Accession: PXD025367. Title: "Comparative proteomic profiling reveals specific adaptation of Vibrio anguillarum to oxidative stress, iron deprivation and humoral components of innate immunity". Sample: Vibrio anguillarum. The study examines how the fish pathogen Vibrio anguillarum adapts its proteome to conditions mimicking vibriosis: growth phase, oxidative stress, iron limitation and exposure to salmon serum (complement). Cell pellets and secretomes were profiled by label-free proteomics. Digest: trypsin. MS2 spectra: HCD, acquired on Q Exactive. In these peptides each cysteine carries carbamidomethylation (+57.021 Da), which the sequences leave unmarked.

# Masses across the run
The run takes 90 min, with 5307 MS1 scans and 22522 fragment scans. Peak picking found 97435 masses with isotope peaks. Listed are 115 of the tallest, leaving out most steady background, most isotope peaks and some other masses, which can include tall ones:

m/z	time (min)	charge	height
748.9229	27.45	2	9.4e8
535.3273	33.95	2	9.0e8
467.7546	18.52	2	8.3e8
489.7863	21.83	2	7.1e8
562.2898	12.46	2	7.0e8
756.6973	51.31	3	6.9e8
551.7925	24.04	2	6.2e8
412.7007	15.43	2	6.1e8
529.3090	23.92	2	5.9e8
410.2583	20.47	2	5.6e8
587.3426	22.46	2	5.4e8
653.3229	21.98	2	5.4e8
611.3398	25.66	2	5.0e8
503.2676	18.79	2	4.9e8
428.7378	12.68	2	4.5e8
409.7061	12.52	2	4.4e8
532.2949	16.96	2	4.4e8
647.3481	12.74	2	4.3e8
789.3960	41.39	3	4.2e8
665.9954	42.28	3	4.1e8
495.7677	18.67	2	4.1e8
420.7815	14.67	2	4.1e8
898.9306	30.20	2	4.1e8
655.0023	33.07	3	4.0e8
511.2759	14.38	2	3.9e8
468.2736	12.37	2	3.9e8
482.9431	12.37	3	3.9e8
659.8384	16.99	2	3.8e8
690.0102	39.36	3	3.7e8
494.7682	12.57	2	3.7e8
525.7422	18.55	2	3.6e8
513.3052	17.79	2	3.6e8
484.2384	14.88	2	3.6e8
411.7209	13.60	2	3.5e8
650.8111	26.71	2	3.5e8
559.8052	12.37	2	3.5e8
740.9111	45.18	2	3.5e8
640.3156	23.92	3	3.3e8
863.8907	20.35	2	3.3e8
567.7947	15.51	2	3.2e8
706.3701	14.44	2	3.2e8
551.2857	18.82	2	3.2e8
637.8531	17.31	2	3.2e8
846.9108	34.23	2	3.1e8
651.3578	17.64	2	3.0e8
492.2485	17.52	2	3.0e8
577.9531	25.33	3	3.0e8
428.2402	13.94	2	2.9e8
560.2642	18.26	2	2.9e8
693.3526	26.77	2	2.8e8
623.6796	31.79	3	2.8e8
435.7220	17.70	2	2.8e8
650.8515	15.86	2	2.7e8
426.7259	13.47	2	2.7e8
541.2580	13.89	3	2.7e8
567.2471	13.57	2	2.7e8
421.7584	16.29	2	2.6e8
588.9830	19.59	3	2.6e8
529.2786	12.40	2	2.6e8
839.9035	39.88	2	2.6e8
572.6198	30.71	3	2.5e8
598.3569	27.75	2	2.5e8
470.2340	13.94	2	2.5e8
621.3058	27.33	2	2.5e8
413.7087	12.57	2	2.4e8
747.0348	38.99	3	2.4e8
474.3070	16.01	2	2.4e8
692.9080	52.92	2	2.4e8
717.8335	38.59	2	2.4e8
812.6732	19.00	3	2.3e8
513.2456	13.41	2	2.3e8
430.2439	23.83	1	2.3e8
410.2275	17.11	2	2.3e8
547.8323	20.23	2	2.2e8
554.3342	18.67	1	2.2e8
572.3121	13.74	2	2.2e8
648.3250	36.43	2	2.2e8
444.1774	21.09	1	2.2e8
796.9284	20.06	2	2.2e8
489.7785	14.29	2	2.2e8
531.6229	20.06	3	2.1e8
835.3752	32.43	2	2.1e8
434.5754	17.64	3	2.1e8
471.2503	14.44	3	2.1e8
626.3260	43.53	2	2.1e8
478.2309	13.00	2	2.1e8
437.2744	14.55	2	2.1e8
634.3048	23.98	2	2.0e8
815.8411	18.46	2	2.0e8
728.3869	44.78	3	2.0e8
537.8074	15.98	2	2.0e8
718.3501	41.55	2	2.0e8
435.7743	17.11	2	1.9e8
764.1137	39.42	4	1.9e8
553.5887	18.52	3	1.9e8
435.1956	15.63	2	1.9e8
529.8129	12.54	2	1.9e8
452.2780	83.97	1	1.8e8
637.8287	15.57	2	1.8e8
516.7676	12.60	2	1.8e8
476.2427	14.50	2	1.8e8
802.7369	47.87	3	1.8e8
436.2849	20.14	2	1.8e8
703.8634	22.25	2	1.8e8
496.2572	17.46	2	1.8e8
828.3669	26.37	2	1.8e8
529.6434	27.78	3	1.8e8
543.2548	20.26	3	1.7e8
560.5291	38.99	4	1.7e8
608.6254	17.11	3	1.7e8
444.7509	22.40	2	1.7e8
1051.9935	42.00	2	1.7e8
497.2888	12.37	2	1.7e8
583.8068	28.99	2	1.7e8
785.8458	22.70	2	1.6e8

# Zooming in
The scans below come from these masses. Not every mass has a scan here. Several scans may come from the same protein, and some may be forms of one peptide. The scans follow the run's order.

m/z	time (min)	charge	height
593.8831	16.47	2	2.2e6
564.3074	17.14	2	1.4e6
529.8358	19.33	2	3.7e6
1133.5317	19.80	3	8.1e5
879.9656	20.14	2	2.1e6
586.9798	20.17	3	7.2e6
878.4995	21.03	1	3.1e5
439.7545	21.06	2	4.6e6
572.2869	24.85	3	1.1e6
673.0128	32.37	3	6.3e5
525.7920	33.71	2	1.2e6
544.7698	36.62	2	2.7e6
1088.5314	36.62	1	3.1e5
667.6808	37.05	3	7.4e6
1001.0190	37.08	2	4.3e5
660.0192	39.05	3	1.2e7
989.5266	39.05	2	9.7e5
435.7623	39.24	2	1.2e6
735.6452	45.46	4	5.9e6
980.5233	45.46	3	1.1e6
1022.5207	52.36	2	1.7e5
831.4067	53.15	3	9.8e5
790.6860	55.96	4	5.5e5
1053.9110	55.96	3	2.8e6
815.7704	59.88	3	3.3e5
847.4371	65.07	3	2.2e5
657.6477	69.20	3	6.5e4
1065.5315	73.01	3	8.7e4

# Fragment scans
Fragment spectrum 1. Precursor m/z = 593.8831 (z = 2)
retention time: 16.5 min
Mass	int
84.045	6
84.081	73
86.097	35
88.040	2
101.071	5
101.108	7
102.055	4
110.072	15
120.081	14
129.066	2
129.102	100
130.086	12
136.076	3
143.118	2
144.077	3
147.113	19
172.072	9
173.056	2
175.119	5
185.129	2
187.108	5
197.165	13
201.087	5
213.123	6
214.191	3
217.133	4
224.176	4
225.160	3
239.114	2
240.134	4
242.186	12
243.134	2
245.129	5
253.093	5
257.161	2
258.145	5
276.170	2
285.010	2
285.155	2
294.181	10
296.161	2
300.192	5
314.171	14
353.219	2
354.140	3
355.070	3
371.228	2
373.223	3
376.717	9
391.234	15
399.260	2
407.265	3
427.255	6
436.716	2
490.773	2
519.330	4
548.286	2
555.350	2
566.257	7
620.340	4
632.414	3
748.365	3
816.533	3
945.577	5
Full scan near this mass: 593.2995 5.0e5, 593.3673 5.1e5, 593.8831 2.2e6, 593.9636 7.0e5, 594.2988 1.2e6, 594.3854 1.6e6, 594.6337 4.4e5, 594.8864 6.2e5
Explained peaks: y1 147.113, y2 294.181, y3 391.234, y4 519.330, y5 632.414, y7 816.533, y8 945.577, b2 242.186, b3 371.228, b5 555.350, y1-H2O 129.102, y1-NH3 130.086, y2-H2O 276.170, y3-H2O 373.223, b2-H2O 224.176, b2-NH3 225.160, b3-H2O 353.219, a1 101.108, a2 214.191, IEA-H2O internal 296.161, IEA internal 314.171, IEAI internal 427.255, immonium E-H2O 84.045, immonium K-NH3 84.081, immonium L/I 86.097, immonium E 102.055, immonium F 120.081
Peptide: KIEAIIKPFK
How sure: 99%
Protein: Nitrogen regulatory protein P-II (EAY07_05035, A0AAW4ASU8)

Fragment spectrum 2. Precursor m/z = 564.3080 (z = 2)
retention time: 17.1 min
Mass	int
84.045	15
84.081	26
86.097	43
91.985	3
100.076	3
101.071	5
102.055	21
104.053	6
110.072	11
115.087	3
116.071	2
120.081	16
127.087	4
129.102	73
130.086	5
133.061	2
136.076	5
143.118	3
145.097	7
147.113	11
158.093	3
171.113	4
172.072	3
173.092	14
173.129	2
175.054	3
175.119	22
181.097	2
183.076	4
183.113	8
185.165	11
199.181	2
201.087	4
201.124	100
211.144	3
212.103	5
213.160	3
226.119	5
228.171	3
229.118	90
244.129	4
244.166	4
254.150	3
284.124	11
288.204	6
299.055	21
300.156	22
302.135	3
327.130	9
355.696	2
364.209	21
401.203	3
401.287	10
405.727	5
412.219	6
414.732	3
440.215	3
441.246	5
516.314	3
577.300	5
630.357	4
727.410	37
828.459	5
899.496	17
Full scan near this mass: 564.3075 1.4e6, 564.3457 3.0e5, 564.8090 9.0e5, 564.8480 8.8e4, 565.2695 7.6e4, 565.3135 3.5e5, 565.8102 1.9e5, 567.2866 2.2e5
Explained peaks: y1 175.119, y2 288.204, y3 401.287, y4 516.314, y5 630.357, y6 727.410, y6++ 364.209, y7 828.459, y7++ 414.732, y8 899.496, b2 229.118, b3 300.156, b4 401.203, y1-NH3 158.093, y6-NH3++ 355.696, y7-H2O++ 405.727, y8-H2O++ 441.246, a2 201.124, AT-CO internal 145.097, AT internal 173.092, EA-H2O internal 183.076, EA internal 201.087, PN internal 212.103, EAT-H2O internal 284.124, EAT internal 302.135, PND internal 327.130, PNDI internal 440.215, immonium E-H2O 84.045, immonium L/I 86.097, immonium E 102.055
Peptide: VEATPNDIIR
How sure: 99%
Protein: NAD-dependent malic enzyme (maeA, A0AAW4AIY9)

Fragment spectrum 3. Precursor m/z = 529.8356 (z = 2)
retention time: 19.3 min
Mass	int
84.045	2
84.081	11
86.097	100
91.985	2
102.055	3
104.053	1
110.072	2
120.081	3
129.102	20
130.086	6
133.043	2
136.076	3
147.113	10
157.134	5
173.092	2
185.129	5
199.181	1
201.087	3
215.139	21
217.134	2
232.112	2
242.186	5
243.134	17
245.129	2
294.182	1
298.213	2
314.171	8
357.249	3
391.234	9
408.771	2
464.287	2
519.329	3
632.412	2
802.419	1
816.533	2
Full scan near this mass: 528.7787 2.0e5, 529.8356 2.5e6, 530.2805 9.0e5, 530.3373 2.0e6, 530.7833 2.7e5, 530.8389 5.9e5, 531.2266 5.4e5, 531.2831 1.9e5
Against scan 1, the neutral mass is about 128.10 Da lighter. The peaks in common include that scan's y1, y2, y3, y4, y5 and y7. Shifted by that mass: that scan's b3 to 243.134 (b2 here).
Explained peaks: y1 147.113, y2 294.182, y3 391.234, y4 519.329, y5 632.412, y7 816.533, y7++ 408.771, b2 243.134, b3 314.171, y1-H2O 129.102, y1-NH3 130.086, y8-H2O++ 464.287, a2 215.139, AI-CO internal 157.134, EA-CO internal 173.092, AI internal 185.129, EA internal 201.087, PF-CO internal 217.134, IK internal 242.186, PF internal 245.129, AII internal 298.213, immonium E-H2O 84.045, immonium K-NH3 84.081, immonium L/I 86.097, immonium E 102.055, immonium F 120.081
Peptide: IEAIIKPFK
How sure: 99%
Protein: Nitrogen regulatory protein P-II (EAY07_05035, A0AAW4ASU8)

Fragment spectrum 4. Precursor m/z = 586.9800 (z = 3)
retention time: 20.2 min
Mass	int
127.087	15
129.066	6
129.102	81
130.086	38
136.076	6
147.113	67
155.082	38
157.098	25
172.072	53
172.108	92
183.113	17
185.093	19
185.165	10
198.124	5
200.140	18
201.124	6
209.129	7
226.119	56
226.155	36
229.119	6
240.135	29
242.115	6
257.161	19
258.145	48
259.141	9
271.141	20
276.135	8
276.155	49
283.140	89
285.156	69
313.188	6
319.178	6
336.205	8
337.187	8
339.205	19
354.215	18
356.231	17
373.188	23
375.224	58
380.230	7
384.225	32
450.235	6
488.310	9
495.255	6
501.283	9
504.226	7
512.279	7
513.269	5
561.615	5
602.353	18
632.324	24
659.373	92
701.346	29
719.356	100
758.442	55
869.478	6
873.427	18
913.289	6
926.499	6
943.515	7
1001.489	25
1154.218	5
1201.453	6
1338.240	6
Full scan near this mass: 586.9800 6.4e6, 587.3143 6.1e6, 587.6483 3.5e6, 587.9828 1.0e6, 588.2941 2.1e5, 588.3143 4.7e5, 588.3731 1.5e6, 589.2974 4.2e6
Explained peaks: y1 147.113, y2 276.155, y3 375.224, y4 488.310, y5 602.353, y6 659.373, y7 758.442, y9 943.515, b2 226.155, b3 354.215, b4 501.283, b5 632.324, b6 719.356, b8 873.427, b9 1001.489, y1-H2O 129.102, y1-NH3 130.086, y2-H2O 258.145, y8-NH3 869.478, y9-NH3 926.499, y10-NH3++ 512.279, b2-NH3 209.129, b3-H2O 336.205, b3-NH3 337.187, b6-H2O 701.346, PG-CO internal 127.087, PG internal 155.082, VG internal 157.098, GN internal 172.072, SP internal 185.093, PQ-CO internal 198.124, VE-CO internal 201.124, PQ internal 226.119, VE internal 229.119, SPG internal 242.115, VGN internal 271.141, QF internal 276.135, PGQ internal 283.140, GQV internal 285.156, PQF internal 373.188, VGNI internal 384.225, PQFM internal 504.226
Peptide: KPQFMSPGQVGNIVEK
How sure: 99%
Protein: 2-dehydro-3-deoxyphosphooctonate aldolase (kdsA, A0AAW4AWW9)

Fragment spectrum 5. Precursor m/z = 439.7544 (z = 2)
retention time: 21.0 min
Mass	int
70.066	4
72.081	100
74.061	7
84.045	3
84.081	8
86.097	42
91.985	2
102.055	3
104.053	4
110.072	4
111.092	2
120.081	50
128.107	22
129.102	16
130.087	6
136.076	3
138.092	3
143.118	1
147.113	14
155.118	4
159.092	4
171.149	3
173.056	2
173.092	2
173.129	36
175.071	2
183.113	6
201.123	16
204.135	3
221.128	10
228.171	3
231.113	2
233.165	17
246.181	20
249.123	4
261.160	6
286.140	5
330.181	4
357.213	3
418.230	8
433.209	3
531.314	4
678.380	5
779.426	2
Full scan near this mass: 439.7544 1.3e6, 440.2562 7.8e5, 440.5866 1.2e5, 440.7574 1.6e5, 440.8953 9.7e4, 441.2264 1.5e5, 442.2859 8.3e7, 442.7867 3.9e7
Explained peaks: y1 147.113, y2 246.181, y4 418.230, y5 531.314, y6 678.380, y7 779.426, b2 201.123, y1-H2O 129.102, y1-NH3 130.087, y2-H2O 228.171, b2-H2O 183.113, b3-H2O 330.181, a2 173.129, GD internal 173.056, TF-CO internal 221.128, TF-H2O internal 231.113, FL-CO internal 233.165, TF internal 249.123, FL internal 261.160, LGD internal 286.140, FLGD internal 433.209, immonium V 72.081, immonium T 74.061, immonium K-NH3 84.081, immonium L/I 86.097, immonium F 120.081
Peptide: VTFLGDVK
How sure: 95%
Protein: Lipopolysaccharide export system protein LptA (lptA, A0A191W6D4)

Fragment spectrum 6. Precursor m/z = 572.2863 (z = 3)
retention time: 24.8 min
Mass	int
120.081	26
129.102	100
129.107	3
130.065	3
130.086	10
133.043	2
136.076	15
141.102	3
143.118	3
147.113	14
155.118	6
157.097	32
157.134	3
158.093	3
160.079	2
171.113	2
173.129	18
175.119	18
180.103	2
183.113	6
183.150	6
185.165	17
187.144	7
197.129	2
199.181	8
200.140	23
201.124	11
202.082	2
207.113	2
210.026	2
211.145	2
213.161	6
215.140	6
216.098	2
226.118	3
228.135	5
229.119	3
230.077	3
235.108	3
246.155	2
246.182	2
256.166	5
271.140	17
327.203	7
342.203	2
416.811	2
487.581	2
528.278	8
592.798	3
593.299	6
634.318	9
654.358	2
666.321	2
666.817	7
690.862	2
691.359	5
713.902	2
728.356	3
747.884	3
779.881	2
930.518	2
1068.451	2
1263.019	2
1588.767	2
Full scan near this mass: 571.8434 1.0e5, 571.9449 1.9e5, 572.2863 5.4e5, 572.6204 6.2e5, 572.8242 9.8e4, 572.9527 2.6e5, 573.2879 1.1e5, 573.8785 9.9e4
Explained peaks: no ion series assigned
Peptide: unassigned

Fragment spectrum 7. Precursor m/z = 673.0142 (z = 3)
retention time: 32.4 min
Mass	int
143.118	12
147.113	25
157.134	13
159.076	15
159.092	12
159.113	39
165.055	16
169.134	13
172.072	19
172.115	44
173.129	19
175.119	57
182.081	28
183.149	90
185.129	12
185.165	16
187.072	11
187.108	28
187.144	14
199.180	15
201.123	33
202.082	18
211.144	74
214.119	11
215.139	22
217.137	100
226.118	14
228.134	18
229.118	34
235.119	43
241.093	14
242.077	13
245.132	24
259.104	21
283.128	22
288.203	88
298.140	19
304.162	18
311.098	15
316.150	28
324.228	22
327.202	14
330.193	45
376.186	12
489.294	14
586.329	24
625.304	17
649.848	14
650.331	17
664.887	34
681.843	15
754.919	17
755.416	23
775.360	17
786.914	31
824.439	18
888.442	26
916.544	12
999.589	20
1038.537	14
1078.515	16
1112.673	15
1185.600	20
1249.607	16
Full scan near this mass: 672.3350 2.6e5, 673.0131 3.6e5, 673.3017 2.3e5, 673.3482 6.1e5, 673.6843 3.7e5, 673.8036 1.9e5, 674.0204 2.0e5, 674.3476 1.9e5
Explained peaks: y1 175.119, y5 650.331, y7 888.442, y10 1249.607, y10++ 625.304, y11++ 681.843, y13++ 786.914, b2 187.108, y5-CH4SO 586.329, y7-CH4SO 824.439, y9-CH4SO 1038.537, y10-CH4SO 1185.600, y11-CH4SO++ 649.848, y13-CH4SO++ 754.919, a2 159.113, y13-CH4SO++ iso1 755.416
Peptide: VSNGSPIIFDVTHSLQM[Oxidation]R
How sure: 90%
Protein: 2-dehydro-3-deoxyphosphooctonate aldolase (kdsA, A0AAW4AWW9)

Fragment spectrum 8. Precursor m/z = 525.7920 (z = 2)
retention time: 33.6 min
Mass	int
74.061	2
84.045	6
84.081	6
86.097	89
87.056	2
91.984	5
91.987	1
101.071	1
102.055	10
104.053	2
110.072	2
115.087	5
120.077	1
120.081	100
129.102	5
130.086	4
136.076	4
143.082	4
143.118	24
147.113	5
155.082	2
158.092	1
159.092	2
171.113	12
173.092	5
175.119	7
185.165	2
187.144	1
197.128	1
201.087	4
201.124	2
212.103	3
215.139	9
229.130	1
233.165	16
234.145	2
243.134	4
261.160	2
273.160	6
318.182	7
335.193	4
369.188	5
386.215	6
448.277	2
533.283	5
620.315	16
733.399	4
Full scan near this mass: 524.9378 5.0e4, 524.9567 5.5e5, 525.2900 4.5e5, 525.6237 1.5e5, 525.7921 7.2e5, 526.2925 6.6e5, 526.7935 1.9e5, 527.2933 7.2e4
Explained peaks: y1 175.119, y3 386.215, y4 533.283, y5 620.315, y6 733.399, b2 171.113, b3 318.182, y1-NH3 158.092, y3-NH3 369.188, a2 143.118, IS internal 201.124, PN internal 212.103, LF-CO internal 233.165, LF internal 261.160, immonium L/I 86.097, immonium N 87.056, immonium F 120.081
Peptide: GLFISFPNR
How sure: 99%
Protein: NAD-dependent malic enzyme (maeA, A0AAW4AIY9)

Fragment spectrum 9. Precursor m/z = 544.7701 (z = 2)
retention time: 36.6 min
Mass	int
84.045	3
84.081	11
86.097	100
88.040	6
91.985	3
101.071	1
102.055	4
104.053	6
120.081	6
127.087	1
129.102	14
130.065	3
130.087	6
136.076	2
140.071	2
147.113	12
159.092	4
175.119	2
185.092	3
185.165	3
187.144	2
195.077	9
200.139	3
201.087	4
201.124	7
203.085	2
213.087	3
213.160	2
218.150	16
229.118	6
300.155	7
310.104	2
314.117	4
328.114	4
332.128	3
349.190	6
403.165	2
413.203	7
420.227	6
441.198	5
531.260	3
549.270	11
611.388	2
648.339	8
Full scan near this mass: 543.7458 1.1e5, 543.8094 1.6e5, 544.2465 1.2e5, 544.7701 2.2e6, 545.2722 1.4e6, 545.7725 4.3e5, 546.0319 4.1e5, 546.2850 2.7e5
Explained peaks: y1 147.113, y2 218.150, y3 349.190, y4 420.227, y5 549.270, y6 648.339, b2 213.087, b3 328.114, b4 441.198, y1-H2O 129.102, y1-NH3 130.087, y2-H2O 200.139, y2-NH3 201.124, y5-H2O 531.260, b2-H2O 195.077, b3-H2O 310.104, a1 84.045, a2 185.092, a4 413.203, LV-CO internal 185.165, EA internal 201.087, AM internal 203.085, LV internal 213.160, DL internal 229.118, VEA internal 300.155, EAM-H2O internal 314.117, EAM internal 332.128, EAMA internal 403.165, immonium K-NH3 84.081, immonium L/I 86.097, immonium D 88.040, immonium Q 101.071, immonium E 102.055, immonium M 104.053
Peptide: [Gln->pyro-Glu]-QTDLVEAMAK
How sure: 99%
Protein: 2-dehydro-3-deoxyphosphooctonate aldolase (kdsA, A0AAW4AWW9)

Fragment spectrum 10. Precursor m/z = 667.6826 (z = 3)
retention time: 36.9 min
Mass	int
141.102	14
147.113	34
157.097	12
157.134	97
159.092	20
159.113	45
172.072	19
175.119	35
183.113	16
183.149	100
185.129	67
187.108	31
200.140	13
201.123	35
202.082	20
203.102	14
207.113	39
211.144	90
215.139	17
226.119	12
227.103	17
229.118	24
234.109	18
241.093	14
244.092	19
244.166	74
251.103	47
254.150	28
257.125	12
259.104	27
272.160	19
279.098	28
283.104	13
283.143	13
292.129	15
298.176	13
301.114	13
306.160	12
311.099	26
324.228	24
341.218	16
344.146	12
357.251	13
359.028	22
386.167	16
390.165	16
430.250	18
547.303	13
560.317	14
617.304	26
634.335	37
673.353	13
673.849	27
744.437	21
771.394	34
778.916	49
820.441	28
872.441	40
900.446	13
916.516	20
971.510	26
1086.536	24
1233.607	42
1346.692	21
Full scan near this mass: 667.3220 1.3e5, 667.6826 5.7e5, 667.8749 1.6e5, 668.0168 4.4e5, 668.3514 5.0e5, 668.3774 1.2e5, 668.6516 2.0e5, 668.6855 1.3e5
Compared with scan 7, this peptide measures about 15.99 Da lighter. Recurring here: scan 7's b2 and y1. Moved by the same mass, divided by the ion's charge: scan 7's y5 to 634.335, y7 to 872.441, y10 to 1233.607, y10++ to 617.304, y11++ to 673.849.
Explained peaks: y1 175.119, y2 306.160, y4 547.303, y5 634.335, y6 771.394, y7 872.441, y8 971.510, y9 1086.536, y10 1233.607, y10++ 617.304, y11 1346.692, y11++ 673.849, y13++ 778.916, b2 187.108, b3-H2O 283.143, a2 159.113, SNG-H2O internal 241.093, SNG internal 259.104, SPI internal 298.176, PII internal 324.228
Peptide: VSNGSPIIFDVTHSLQMR
How sure: 99%
Protein: 2-dehydro-3-deoxyphosphooctonate aldolase (kdsA, A0AAW4AWW9)

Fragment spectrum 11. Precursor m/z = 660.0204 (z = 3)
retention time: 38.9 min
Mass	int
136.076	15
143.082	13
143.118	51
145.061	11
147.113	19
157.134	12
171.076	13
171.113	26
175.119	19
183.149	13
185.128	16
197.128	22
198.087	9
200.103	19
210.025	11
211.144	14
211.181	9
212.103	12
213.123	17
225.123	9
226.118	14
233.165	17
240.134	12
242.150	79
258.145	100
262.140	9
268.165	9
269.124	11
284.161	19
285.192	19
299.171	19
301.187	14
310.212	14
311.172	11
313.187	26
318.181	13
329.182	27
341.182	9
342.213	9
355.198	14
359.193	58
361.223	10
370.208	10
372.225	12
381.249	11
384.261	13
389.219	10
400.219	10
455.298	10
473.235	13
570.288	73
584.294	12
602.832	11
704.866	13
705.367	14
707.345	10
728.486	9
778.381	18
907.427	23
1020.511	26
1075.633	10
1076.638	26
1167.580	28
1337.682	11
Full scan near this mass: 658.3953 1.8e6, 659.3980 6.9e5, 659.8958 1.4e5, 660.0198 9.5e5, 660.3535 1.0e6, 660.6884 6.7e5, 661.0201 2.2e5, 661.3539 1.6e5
Explained peaks: y1 147.113, y2 262.140, y3 359.193, y4 473.235, y5 570.288, y6 707.345, y7 778.381, y8 907.427, y9 1020.511, y10 1167.580, y10++ 584.294, y12 1337.682, y13++ 704.866, b2 145.061, b3 258.145, b4 329.182, b5 400.219, y3-H2O 341.182, b3-H2O 240.134, b4-H2O 311.172, a4 301.187, a5 372.225, AA internal 143.082, GL-CO internal 143.118, LA-CO internal 157.134, GL internal 171.113, LA internal 185.128, AAG internal 200.103, PN internal 212.103, GLA internal 242.150, GIAG internal 299.171, GLAA internal 313.187, GLF internal 318.181, AGLF internal 389.219, y13++ iso1 705.367
Peptide: SGLAAGIAGLFIEAHPNPDK
How sure: 99%
Protein: 2-dehydro-3-deoxyphosphooctonate aldolase (kdsA, A0AAW4AWW9)

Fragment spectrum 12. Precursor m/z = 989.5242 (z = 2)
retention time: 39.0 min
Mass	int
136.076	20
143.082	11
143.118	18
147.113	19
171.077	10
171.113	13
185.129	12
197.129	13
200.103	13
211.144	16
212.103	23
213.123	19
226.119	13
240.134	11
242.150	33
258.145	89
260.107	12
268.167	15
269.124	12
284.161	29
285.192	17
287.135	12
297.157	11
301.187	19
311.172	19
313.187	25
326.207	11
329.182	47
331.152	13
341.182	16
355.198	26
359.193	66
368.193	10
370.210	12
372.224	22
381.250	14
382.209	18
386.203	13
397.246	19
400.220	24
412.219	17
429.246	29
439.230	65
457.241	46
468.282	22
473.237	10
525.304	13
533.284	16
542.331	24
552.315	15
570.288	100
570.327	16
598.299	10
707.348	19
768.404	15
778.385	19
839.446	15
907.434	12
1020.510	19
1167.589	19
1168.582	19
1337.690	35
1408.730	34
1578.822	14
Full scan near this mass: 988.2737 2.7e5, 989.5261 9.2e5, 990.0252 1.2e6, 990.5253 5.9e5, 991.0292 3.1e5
Same neutral mass as scan 11, in a different charge state and at about the same time. The peaks in common include that scan's y4, y5, y6, y7, y8, y9, y10 and y12.
Explained peaks: y1 147.113, y3 359.193, y4 473.237, y5 570.288, y6 707.348, y7 778.385, y8 907.434, y9 1020.510, y10 1167.589, y12 1337.690, y15 1578.822, b3 258.145, b4 329.182, b5 400.220, b6 457.241, b7 570.327, y3-H2O 341.182, b3-H2O 240.134, b4-H2O 311.172, b5-H2O 382.209, b6-H2O 439.230, b7-H2O 552.315, a4 301.187, a5 372.224, a6 429.246, a7 542.331, AA internal 143.082, GL-CO internal 143.118, GL internal 171.113, LA internal 185.129, AAG internal 200.103, PN internal 212.103, GLA internal 242.150, GLAA internal 313.187
Peptide: SGLAAGIAGLFIEAHPNPDK
How sure: 99%
Protein: 2-dehydro-3-deoxyphosphooctonate aldolase (kdsA, A0AAW4AWW9)

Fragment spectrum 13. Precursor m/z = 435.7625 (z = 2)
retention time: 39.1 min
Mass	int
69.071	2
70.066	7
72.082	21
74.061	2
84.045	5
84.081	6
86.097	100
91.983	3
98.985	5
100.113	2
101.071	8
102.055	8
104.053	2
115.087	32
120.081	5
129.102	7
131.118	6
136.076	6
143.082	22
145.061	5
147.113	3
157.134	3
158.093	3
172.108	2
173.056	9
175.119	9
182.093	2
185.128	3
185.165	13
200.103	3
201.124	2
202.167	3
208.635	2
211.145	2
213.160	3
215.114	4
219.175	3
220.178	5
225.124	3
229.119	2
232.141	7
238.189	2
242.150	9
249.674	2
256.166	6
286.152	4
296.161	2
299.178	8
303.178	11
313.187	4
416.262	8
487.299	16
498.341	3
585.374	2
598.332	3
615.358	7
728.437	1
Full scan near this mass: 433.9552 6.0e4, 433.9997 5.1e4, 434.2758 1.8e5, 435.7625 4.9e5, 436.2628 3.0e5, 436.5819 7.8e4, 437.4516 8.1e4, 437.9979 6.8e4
Explained peaks: y1 175.119, y2 232.141, y3 303.178, y4 416.262, y8 728.437, b2 143.082, b3 200.103, y1-NH3 158.093, y2-NH3 215.114, y3-NH3 286.152, b3-H2O 182.093, a2 115.087, a3 172.108, LA-CO internal 157.134, LA internal 185.128, VL-CO internal 185.165, VL internal 213.160, LAG internal 242.150, GVV internal 256.166, GGVV internal 313.187, immonium V 72.082, immonium L/I 86.097
Peptide: AAGGVVLAGR
How sure: 85%
Protein: Sugar ABC transporter ATPase (EAY07_06950, A0AAW4ATG5)

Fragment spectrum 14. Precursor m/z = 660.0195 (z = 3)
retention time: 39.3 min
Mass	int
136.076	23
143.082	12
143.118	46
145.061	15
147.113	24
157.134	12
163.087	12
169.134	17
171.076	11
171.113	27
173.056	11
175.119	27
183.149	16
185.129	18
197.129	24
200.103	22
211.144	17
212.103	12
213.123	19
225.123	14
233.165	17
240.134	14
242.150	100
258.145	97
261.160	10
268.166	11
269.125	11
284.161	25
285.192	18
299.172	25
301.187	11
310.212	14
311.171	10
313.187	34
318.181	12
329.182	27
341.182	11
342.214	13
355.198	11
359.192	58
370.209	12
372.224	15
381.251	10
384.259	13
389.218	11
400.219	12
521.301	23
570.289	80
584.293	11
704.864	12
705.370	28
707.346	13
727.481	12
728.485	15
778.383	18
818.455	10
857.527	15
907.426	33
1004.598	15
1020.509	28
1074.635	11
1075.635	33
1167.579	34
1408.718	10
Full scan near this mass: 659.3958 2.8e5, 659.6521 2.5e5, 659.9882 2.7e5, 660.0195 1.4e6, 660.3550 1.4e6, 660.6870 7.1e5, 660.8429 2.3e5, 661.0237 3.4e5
The same precursor as scan 11 and at about the same time. The peaks in common include scan 11's y5, y6, y7, y8, y9, y10, y10++ and y13++.
Explained peaks: y1 147.113, y3 359.192, y5 570.289, y6 707.346, y7 778.383, y8 907.426, y9 1020.509, y10 1167.579, y10++ 584.293, y13 1408.718, y13++ 704.864, b2 145.061, b3 258.145, b4 329.182, b5 400.219, y3-H2O 341.182, b3-H2O 240.134, b4-H2O 311.171, a4 301.187, a5 372.224, AAG internal 200.103, GLA internal 242.150, GIAG internal 299.172, GLAA internal 313.187, GLF internal 318.181, AGLF internal 389.218
Peptide: SGLAAGIAGLFIEAHPNPDK
How sure: 99%
Protein: 2-dehydro-3-deoxyphosphooctonate aldolase (kdsA, A0AAW4AWW9)

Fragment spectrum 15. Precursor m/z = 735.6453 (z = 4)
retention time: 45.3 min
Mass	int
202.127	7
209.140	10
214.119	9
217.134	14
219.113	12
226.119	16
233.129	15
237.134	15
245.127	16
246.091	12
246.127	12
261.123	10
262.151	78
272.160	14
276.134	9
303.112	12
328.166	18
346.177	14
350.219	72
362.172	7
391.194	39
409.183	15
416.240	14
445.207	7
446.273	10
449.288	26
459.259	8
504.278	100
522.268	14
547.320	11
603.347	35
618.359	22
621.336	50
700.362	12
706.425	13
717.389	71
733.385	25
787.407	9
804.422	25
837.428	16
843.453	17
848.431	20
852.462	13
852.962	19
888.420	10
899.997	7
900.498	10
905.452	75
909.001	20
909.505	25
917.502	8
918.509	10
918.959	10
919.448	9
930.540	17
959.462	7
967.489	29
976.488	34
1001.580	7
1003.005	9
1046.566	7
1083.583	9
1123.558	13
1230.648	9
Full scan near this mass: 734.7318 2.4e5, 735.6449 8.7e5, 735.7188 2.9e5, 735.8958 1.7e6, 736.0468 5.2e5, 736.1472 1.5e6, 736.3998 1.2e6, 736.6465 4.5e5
Explained peaks: y2 262.151, y3 391.194, y4 504.278, y5 603.347, y6 717.389, y7 848.431, y8 905.452, y9 976.488, y10 1123.558, b3 350.219, b4 449.288, b6 621.336, b8++ 416.240, b9 930.540, b10 1001.580, b12 1230.648, b16++ 852.462, b17++ 909.001, b20++ 1046.566, y2-NH3 245.127, y6-NH3 700.362, y8-NH3 888.420, y9-NH3 959.462, b16-H2O++ 843.453, b17-H2O++ 899.997, VH-CO internal 209.140, NV internal 214.119, FA internal 219.113, VH internal 237.134, MN internal 246.091, FAG internal 276.134, GMN internal 303.112, PFT-H2O internal 328.166, PFT internal 346.177, HVGD internal 409.183, PFTL internal 459.259, b16++ iso1 852.962, b17-H2O++ iso1 900.498, b17++ iso1 909.505
Peptide: IVHVGDIPVANDKPFTLFAGMNVLESR
How sure: 99%
Protein: 2-dehydro-3-deoxyphosphooctonate aldolase (kdsA, A0AAW4AWW9)

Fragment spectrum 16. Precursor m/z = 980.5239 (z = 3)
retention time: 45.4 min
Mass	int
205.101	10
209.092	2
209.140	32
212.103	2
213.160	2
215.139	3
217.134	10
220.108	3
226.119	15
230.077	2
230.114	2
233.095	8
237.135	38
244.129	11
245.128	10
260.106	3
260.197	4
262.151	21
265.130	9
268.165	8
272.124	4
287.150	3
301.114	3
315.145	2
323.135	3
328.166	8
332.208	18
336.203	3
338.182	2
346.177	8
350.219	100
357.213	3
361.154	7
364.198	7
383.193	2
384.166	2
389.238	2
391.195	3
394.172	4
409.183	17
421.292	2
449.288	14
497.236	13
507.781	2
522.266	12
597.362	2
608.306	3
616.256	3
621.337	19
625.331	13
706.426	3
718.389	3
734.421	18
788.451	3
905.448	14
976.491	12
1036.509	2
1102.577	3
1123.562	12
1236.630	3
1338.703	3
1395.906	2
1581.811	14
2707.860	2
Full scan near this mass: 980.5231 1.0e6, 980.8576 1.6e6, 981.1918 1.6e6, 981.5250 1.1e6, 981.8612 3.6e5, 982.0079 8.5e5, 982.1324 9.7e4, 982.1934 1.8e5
Same neutral mass as scan 15, at another charge and at about the same time. Shared peaks include that scan's b3, b4, b6, y2, y3, y8, y9 and y10.
Explained peaks: y2 262.151, y3 391.195, y8 905.448, y9 976.491, y10 1123.562, y14 1581.811, b2 213.160, b3 350.219, b4 449.288, b6 621.337, b7 734.421, y4-NH3++ 244.129, b3-H2O 332.208, a4 421.292, a7 706.426, VH-CO internal 209.140, TL internal 215.139, PF-CO internal 217.134, ND internal 230.077, VH internal 237.135, PF internal 245.128, AGM internal 260.106, PVA internal 268.165, VGD internal 272.124, AND internal 301.114, PFT-H2O internal 328.166, VHV internal 336.203, PFT internal 346.177, GDIP internal 383.193, HVGD internal 409.183, PVAND internal 497.236, PVANDK internal 625.331
Peptide: IVHVGDIPVANDKPFTLFAGMNVLESR
How sure: 90%
Protein: 2-dehydro-3-deoxyphosphooctonate aldolase (kdsA, A0AAW4AWW9)

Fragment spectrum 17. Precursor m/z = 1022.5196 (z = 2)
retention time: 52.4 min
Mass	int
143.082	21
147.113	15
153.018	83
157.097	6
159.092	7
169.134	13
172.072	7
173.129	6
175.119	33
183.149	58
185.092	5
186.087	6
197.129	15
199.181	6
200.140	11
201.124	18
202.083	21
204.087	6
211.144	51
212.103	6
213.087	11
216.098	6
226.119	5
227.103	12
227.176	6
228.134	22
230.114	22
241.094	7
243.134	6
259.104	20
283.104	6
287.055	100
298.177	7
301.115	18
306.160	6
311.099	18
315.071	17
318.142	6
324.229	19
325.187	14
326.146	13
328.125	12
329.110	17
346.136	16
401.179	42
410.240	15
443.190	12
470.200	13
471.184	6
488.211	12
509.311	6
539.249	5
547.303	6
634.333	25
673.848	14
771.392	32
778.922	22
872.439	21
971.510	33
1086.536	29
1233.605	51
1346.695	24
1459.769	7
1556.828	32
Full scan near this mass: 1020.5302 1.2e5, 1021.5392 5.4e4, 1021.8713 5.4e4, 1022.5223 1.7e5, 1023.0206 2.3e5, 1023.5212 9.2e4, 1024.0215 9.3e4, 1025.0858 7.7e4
Relative to scan 10, the neutral mass is about 43.00 Da heavier. The peaks in common include scan 10's y6, y7, y8, y9, y10, y11, y11++ and y13++. Shifted by that mass: scan 10's b2 to 230.114.
Explained peaks: y1 175.119, y2 306.160, y4 547.303, y5 634.333, y6 771.392, y7 872.439, y8 971.510, y9 1086.536, y10 1233.605, y11 1346.695, y11++ 673.848, y12 1459.769, y13 1556.828, y13++ 778.922, b1 143.082, b2 230.114, b4 401.179, b5 488.211, b2-H2O 212.103, b3-H2O 326.146, b5-H2O 470.200, b5-NH3 471.184, SNG-H2O internal 241.094, SNG internal 259.104, SPI internal 298.177, PII internal 324.229, SNGS internal 346.136
Peptide: [Carbamyl]-VSNGSPIIFDVTHSLQMR
How sure: 90%
Protein: 2-dehydro-3-deoxyphosphooctonate aldolase (kdsA, A0AAW4AWW9)

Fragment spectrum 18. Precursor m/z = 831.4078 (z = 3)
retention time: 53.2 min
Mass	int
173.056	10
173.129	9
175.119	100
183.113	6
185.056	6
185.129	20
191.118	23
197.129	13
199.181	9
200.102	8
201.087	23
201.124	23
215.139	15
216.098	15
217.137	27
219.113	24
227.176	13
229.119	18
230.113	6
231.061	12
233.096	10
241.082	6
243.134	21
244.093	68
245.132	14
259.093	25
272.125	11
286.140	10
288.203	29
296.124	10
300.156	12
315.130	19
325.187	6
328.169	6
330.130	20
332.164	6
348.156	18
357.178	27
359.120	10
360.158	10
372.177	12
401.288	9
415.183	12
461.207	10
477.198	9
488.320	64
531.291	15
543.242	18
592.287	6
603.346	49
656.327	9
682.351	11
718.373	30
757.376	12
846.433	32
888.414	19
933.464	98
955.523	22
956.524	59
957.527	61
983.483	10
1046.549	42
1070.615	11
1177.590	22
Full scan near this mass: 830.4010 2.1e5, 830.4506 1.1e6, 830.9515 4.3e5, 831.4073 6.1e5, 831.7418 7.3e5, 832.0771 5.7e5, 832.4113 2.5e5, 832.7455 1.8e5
Explained peaks: y1 175.119, y2 288.203, y3 401.288, y4 488.320, y5 603.346, y6 718.373, y7 846.433, y8 933.464, y9 1046.549, y10 1177.590, b2 185.129, b3 300.156, b4 415.183, b5 543.242, b6 656.327, b7 757.376, b8 888.414, b9-H2O 983.483, LS-CO internal 173.129, LS-H2O internal 183.113, LT-H2O internal 197.129, II-CO internal 199.181, QA internal 200.102, LS internal 201.124, LT internal 215.139, SQ internal 216.098, MI-CO internal 217.137, II internal 227.176, ID internal 229.119, DD internal 231.061, TM internal 233.096, DQ internal 244.093, MI internal 245.132, DQA internal 315.130, MLS internal 332.164, DQL internal 357.178, DDQ internal 359.120, MID internal 360.158, TMID internal 461.207
Peptide: LADDQLTMIDQAMLSQDDSIIR
How sure: 99%
Protein: Lipopolysaccharide export system protein LptA (lptA, A0A191W6D4)

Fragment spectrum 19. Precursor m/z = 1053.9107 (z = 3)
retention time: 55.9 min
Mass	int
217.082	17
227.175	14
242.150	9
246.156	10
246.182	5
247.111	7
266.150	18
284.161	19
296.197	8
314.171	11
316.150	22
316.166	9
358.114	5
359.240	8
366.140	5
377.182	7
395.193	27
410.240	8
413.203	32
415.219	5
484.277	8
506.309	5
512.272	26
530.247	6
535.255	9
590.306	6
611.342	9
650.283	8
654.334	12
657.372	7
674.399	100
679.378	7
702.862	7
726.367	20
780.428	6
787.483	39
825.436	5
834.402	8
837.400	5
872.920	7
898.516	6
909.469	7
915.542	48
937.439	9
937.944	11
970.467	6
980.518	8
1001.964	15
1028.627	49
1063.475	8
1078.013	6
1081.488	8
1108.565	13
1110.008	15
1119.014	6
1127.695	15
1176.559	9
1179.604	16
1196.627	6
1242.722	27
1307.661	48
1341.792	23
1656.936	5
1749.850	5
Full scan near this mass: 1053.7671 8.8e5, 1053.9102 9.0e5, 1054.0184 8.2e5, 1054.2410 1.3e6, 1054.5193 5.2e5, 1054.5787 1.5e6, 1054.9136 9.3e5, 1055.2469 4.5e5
Explained peaks: y2 246.156, y3 359.240, y4 506.309, y6 674.399, y7 787.483, y8 915.542, y9 1028.627, y10 1127.695, y11 1242.722, y12 1341.792, y15 1656.936, b2 227.175, b6 679.378, b7 780.428, b8 909.469, b10 1108.565, b11 1179.604, b11++ 590.306, b12 1307.661, b12++ 654.334, b13++ 702.862, y6-NH3 657.372, y8-NH3 898.516, TD internal 217.082, IQ internal 242.150, PVS-H2O internal 266.150, PVS internal 284.161, VVD internal 314.171, TDV internal 316.150, PAF internal 316.166, QLPA internal 410.240, PVSE internal 413.203, VSEV internal 415.219, PVSEV internal 512.272, PVSEVV internal 611.342
Peptide: IITDVHTEAQAQPVSEVVDVIQLPAFLAR
How sure: 99%
Protein: 2-dehydro-3-deoxyphosphooctonate aldolase (kdsA, A0AAW4AWW9)

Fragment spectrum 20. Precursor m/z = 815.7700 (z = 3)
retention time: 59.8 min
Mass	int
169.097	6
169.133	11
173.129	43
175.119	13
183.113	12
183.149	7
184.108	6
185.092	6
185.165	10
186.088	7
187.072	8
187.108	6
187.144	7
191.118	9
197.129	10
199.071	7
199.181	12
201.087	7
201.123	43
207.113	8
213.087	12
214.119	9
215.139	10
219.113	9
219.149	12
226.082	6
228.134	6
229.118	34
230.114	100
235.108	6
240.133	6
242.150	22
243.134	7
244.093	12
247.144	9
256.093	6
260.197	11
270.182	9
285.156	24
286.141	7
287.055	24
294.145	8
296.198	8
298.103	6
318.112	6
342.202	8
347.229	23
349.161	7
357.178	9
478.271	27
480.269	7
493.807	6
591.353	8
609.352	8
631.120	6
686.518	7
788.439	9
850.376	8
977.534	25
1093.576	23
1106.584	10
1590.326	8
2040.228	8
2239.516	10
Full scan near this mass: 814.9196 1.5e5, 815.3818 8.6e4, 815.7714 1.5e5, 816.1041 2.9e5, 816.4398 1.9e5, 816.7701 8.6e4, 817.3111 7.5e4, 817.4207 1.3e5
Explained peaks: y2 260.197, y3 347.229, y4 478.271, y5 591.353, y9 977.534, y10 1106.584, b2 197.129, b7 788.439, b10 1093.576, y9-H2O++ 480.269, a2 169.133
Peptide: VPHNLNISFAFVEGESLLMSLK
How sure: 90%
Protein: Cysteine desulfurase IscS (iscS, A0ABR9Z4C6)

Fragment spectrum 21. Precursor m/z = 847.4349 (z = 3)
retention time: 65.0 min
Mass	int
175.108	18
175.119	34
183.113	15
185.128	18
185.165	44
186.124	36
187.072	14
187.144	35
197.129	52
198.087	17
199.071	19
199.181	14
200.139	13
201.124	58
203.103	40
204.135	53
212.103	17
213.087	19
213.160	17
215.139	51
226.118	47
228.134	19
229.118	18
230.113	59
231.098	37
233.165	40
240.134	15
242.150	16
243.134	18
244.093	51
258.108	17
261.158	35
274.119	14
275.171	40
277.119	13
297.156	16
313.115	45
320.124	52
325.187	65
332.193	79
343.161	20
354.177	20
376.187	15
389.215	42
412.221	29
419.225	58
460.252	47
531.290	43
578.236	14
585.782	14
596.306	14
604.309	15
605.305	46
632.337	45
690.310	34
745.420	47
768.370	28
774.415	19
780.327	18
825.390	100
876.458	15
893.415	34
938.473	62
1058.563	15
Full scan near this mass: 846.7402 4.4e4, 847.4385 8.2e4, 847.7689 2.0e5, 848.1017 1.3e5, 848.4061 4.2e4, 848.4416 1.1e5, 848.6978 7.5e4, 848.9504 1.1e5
Explained peaks: y2 204.135, y3 275.171, y4 332.193, y5 419.225, y6 605.305, y7 768.370, y8 825.390, y9 938.473, b2 203.103, y2-H2O 186.124, b6-H2O 596.306, a2 175.108, PVQ internal 325.187, FLD internal 376.187, PVQS internal 412.221
Peptide: TTPVQSWFLDQSLVLGYWSGAGK
How sure: 90%
Protein: Alanine--glyoxylate aminotransferase family protein (EAY46_12865, A0ABR9Z6R3)

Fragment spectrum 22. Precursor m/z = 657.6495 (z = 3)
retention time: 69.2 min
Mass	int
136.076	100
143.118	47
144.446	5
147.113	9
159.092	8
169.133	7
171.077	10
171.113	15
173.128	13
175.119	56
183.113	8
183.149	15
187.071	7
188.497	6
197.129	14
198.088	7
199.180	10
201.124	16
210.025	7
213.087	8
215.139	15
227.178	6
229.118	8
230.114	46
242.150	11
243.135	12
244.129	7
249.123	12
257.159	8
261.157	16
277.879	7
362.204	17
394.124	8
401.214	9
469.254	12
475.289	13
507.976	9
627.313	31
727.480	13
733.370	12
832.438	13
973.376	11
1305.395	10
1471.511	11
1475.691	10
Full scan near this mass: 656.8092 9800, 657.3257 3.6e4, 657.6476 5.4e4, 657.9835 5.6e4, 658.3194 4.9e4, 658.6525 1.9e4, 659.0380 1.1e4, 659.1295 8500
Explained peaks: y1 147.113, y2 261.157, y3 362.204, y4 475.289, y6 733.370, y7 832.438, b2 171.113, y2-NH3 244.129, a2 143.118, YDD internal 394.124, immonium Y 136.076
Peptide: GLYDDFADELVEELTNK
How sure: 90%
Protein: DUF1788 domain-containing protein (EAY07_09460, A0AAW4AH71)

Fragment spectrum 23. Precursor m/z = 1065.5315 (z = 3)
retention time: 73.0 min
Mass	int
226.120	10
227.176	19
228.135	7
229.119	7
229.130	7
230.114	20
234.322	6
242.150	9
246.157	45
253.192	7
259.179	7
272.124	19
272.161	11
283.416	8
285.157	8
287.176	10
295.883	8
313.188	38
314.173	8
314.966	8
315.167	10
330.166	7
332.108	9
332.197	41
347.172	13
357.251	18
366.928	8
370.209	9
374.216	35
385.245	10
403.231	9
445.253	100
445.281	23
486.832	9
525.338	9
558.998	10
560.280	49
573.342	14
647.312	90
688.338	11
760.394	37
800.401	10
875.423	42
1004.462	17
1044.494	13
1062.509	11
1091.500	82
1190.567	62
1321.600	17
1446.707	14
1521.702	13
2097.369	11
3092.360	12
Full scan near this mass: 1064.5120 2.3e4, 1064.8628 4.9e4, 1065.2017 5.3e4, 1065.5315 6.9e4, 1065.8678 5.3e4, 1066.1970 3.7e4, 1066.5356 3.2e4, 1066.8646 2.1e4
Explained peaks: y2 246.157, y3 374.216, y4 445.253, y5 560.280, y6 647.312, y7 760.394, y8 875.423, y9 1004.462, y10 1091.500, y11 1190.567, y12 1321.600, b3 332.197, b4 445.281, b6 573.342, b12 1062.509, b16 1446.707, y2-NH3 229.130, b12-H2O 1044.494, II internal 227.176, DI internal 229.119, LGA internal 242.150, AEA internal 272.124, IAQ internal 313.188, IAE internal 314.173, SED internal 332.108
Peptide: IAFLGAGSAGCGIAEAIIAQMVSEDISDAQAR picked at isotope +2
How sure: 85%
Other possibilities: IAFLGAGSAGCGIAEAIIAQ[Deamidated]MVSEDISDAQAR picked at isotope +1, probability 15%
Protein: NAD-dependent malic enzyme (maeA, A0AAW4AIY9)

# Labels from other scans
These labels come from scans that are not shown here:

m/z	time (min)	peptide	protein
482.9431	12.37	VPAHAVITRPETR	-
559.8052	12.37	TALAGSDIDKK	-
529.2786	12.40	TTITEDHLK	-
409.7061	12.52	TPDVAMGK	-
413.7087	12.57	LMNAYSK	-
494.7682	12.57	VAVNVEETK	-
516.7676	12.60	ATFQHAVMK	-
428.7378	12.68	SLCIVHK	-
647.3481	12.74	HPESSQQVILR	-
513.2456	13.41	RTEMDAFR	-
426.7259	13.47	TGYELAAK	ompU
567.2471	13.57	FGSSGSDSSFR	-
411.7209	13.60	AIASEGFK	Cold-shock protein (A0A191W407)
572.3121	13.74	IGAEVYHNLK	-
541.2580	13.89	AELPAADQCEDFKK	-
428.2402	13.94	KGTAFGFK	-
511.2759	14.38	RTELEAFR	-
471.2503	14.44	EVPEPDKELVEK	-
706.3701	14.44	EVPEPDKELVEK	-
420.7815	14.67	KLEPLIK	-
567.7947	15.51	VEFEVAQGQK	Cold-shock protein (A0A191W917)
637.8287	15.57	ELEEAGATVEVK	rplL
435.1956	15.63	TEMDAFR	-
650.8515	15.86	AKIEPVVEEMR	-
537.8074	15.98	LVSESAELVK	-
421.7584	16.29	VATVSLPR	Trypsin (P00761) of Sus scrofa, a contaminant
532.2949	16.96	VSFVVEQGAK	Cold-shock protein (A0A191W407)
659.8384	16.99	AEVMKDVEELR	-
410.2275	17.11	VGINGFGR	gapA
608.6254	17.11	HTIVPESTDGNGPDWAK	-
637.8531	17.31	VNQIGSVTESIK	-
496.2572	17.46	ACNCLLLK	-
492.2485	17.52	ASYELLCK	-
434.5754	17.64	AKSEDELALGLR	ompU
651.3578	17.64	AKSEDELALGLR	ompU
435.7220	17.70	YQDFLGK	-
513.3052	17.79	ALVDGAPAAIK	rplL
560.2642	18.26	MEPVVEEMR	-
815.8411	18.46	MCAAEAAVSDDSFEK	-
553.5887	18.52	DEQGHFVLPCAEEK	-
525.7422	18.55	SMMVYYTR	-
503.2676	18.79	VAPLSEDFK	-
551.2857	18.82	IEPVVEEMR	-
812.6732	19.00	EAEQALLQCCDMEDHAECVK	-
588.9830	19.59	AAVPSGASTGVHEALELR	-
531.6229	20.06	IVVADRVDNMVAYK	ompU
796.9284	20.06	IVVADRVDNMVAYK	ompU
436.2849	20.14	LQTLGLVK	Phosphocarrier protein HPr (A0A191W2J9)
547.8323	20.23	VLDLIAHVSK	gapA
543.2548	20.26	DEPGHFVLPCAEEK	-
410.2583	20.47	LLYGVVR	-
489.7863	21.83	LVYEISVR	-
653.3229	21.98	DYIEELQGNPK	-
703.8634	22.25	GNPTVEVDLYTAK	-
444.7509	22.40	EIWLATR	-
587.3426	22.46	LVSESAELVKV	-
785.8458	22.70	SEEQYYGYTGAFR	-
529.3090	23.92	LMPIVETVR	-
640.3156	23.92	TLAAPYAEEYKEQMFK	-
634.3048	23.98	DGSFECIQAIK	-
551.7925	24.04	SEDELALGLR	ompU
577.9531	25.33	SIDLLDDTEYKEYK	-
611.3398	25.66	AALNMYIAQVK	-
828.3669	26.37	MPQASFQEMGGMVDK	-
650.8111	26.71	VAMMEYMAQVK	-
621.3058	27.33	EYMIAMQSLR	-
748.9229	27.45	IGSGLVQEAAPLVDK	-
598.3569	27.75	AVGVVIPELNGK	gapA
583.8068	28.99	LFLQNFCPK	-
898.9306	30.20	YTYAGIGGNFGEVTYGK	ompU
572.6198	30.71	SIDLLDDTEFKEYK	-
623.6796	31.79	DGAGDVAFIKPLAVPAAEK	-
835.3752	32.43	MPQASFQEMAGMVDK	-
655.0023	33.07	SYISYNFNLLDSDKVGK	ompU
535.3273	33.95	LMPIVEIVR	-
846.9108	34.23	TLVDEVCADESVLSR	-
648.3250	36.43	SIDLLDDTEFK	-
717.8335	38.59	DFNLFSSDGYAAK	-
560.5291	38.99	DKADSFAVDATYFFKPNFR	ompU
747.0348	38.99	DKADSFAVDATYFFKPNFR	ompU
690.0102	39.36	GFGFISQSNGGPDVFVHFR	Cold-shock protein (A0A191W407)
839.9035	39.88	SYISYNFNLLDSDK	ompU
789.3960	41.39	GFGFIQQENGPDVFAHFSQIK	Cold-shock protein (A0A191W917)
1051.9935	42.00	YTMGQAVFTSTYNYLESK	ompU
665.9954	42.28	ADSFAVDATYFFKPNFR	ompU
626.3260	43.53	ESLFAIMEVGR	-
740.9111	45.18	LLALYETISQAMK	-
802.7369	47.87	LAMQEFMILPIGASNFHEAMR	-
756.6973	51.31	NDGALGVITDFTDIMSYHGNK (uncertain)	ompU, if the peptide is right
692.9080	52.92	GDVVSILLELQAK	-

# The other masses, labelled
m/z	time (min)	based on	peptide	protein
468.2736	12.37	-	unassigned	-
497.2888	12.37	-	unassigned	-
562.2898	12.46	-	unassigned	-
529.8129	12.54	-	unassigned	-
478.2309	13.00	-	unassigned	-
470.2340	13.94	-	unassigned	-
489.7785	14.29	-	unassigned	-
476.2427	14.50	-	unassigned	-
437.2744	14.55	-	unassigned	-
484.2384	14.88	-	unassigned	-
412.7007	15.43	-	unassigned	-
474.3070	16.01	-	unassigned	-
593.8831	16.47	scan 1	KIEAIIKPFK	Nitrogen regulatory protein P-II (A0AAW4ASU8)
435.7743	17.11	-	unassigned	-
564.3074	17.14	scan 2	VEATPNDIIR	maeA
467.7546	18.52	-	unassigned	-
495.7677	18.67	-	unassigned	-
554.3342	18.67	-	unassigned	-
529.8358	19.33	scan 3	IEAIIKPFK	Nitrogen regulatory protein P-II (A0AAW4ASU8)
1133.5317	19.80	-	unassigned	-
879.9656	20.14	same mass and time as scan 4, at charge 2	KPQFMSPGQVGNIVEK	kdsA
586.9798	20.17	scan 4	KPQFMSPGQVGNIVEK	kdsA
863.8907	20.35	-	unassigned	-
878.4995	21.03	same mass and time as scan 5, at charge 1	VTFLGDVK	lptA
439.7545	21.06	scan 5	VTFLGDVK	lptA
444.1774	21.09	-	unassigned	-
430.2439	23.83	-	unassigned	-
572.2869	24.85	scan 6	unassigned	-
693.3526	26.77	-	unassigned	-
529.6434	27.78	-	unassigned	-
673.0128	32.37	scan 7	VSNGSPIIFDVTHSLQM[Oxidation]R	kdsA
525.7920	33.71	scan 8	GLFISFPNR	maeA
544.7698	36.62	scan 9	[Gln->pyro-Glu]-QTDLVEAMAK	kdsA
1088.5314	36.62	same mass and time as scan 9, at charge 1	[Gln->pyro-Glu]-QTDLVEAMAK	kdsA
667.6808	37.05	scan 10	VSNGSPIIFDVTHSLQMR	kdsA
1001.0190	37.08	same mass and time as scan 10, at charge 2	VSNGSPIIFDVTHSLQMR	kdsA
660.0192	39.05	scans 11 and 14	SGLAAGIAGLFIEAHPNPDK	kdsA
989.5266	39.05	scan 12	SGLAAGIAGLFIEAHPNPDK	kdsA
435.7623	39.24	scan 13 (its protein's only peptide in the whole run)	AAGGVVLAGR	Sugar ABC transporter ATPase (A0AAW4ATG5) (rests on one peptide)
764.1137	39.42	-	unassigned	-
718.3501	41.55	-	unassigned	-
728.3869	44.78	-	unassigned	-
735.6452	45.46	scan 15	IVHVGDIPVANDKPFTLFAGMNVLESR	kdsA
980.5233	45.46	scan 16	IVHVGDIPVANDKPFTLFAGMNVLESR	kdsA
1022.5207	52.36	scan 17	[Carbamyl]-VSNGSPIIFDVTHSLQMR	kdsA
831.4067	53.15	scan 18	LADDQLTMIDQAMLSQDDSIIR	lptA
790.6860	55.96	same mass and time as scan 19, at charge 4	IITDVHTEAQAQPVSEVVDVIQLPAFLAR	kdsA
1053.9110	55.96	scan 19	IITDVHTEAQAQPVSEVVDVIQLPAFLAR	kdsA
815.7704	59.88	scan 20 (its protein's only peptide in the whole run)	VPHNLNISFAFVEGESLLMSLK	iscS (rests on one peptide)
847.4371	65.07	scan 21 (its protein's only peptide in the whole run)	TTPVQSWFLDQSLVLGYWSGAGK	Alanine--glyoxylate aminotransferase family protein (A0ABR9Z6R3) (rests on one peptide)
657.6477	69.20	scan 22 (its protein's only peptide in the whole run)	GLYDDFADELVEELTNK	DUF1788 domain-containing protein (A0AAW4AH71) (rests on one peptide)
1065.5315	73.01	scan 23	IAFLGAGSAGCGIAEAIIAQMVSEDISDAQAR picked at isotope +2	maeA
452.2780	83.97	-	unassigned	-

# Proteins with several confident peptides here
- Scans 1 and 3: 2 peptides of Nitrogen regulatory protein P-II (EAY07_05035, A0AAW4ASU8). These scans cover residues 5-14 of its 114 residues.
- Scans 2, 8 and 23: 3 peptides of NAD-dependent malic enzyme (maeA, A0AAW4AIY9). These scans cover residues 121-129, 295-326 and 420-429 of its 562 residues.
- Scans 4, 7, 9, 10, 11, 12, 14, 15, 16, 17 and 19: 6 peptides of 2-dehydro-3-deoxyphosphooctonate aldolase (kdsA, A0AAW4AWW9). These scans cover residues 5-31, 92-130, 139-154, 190-207 and 227-246 of its 283 residues.
- Scans 5 and 18: 2 peptides of Lipopolysaccharide export system protein LptA (lptA, A0A191W6D4). These scans cover residues 45-52 and 109-130 of its 166 residues.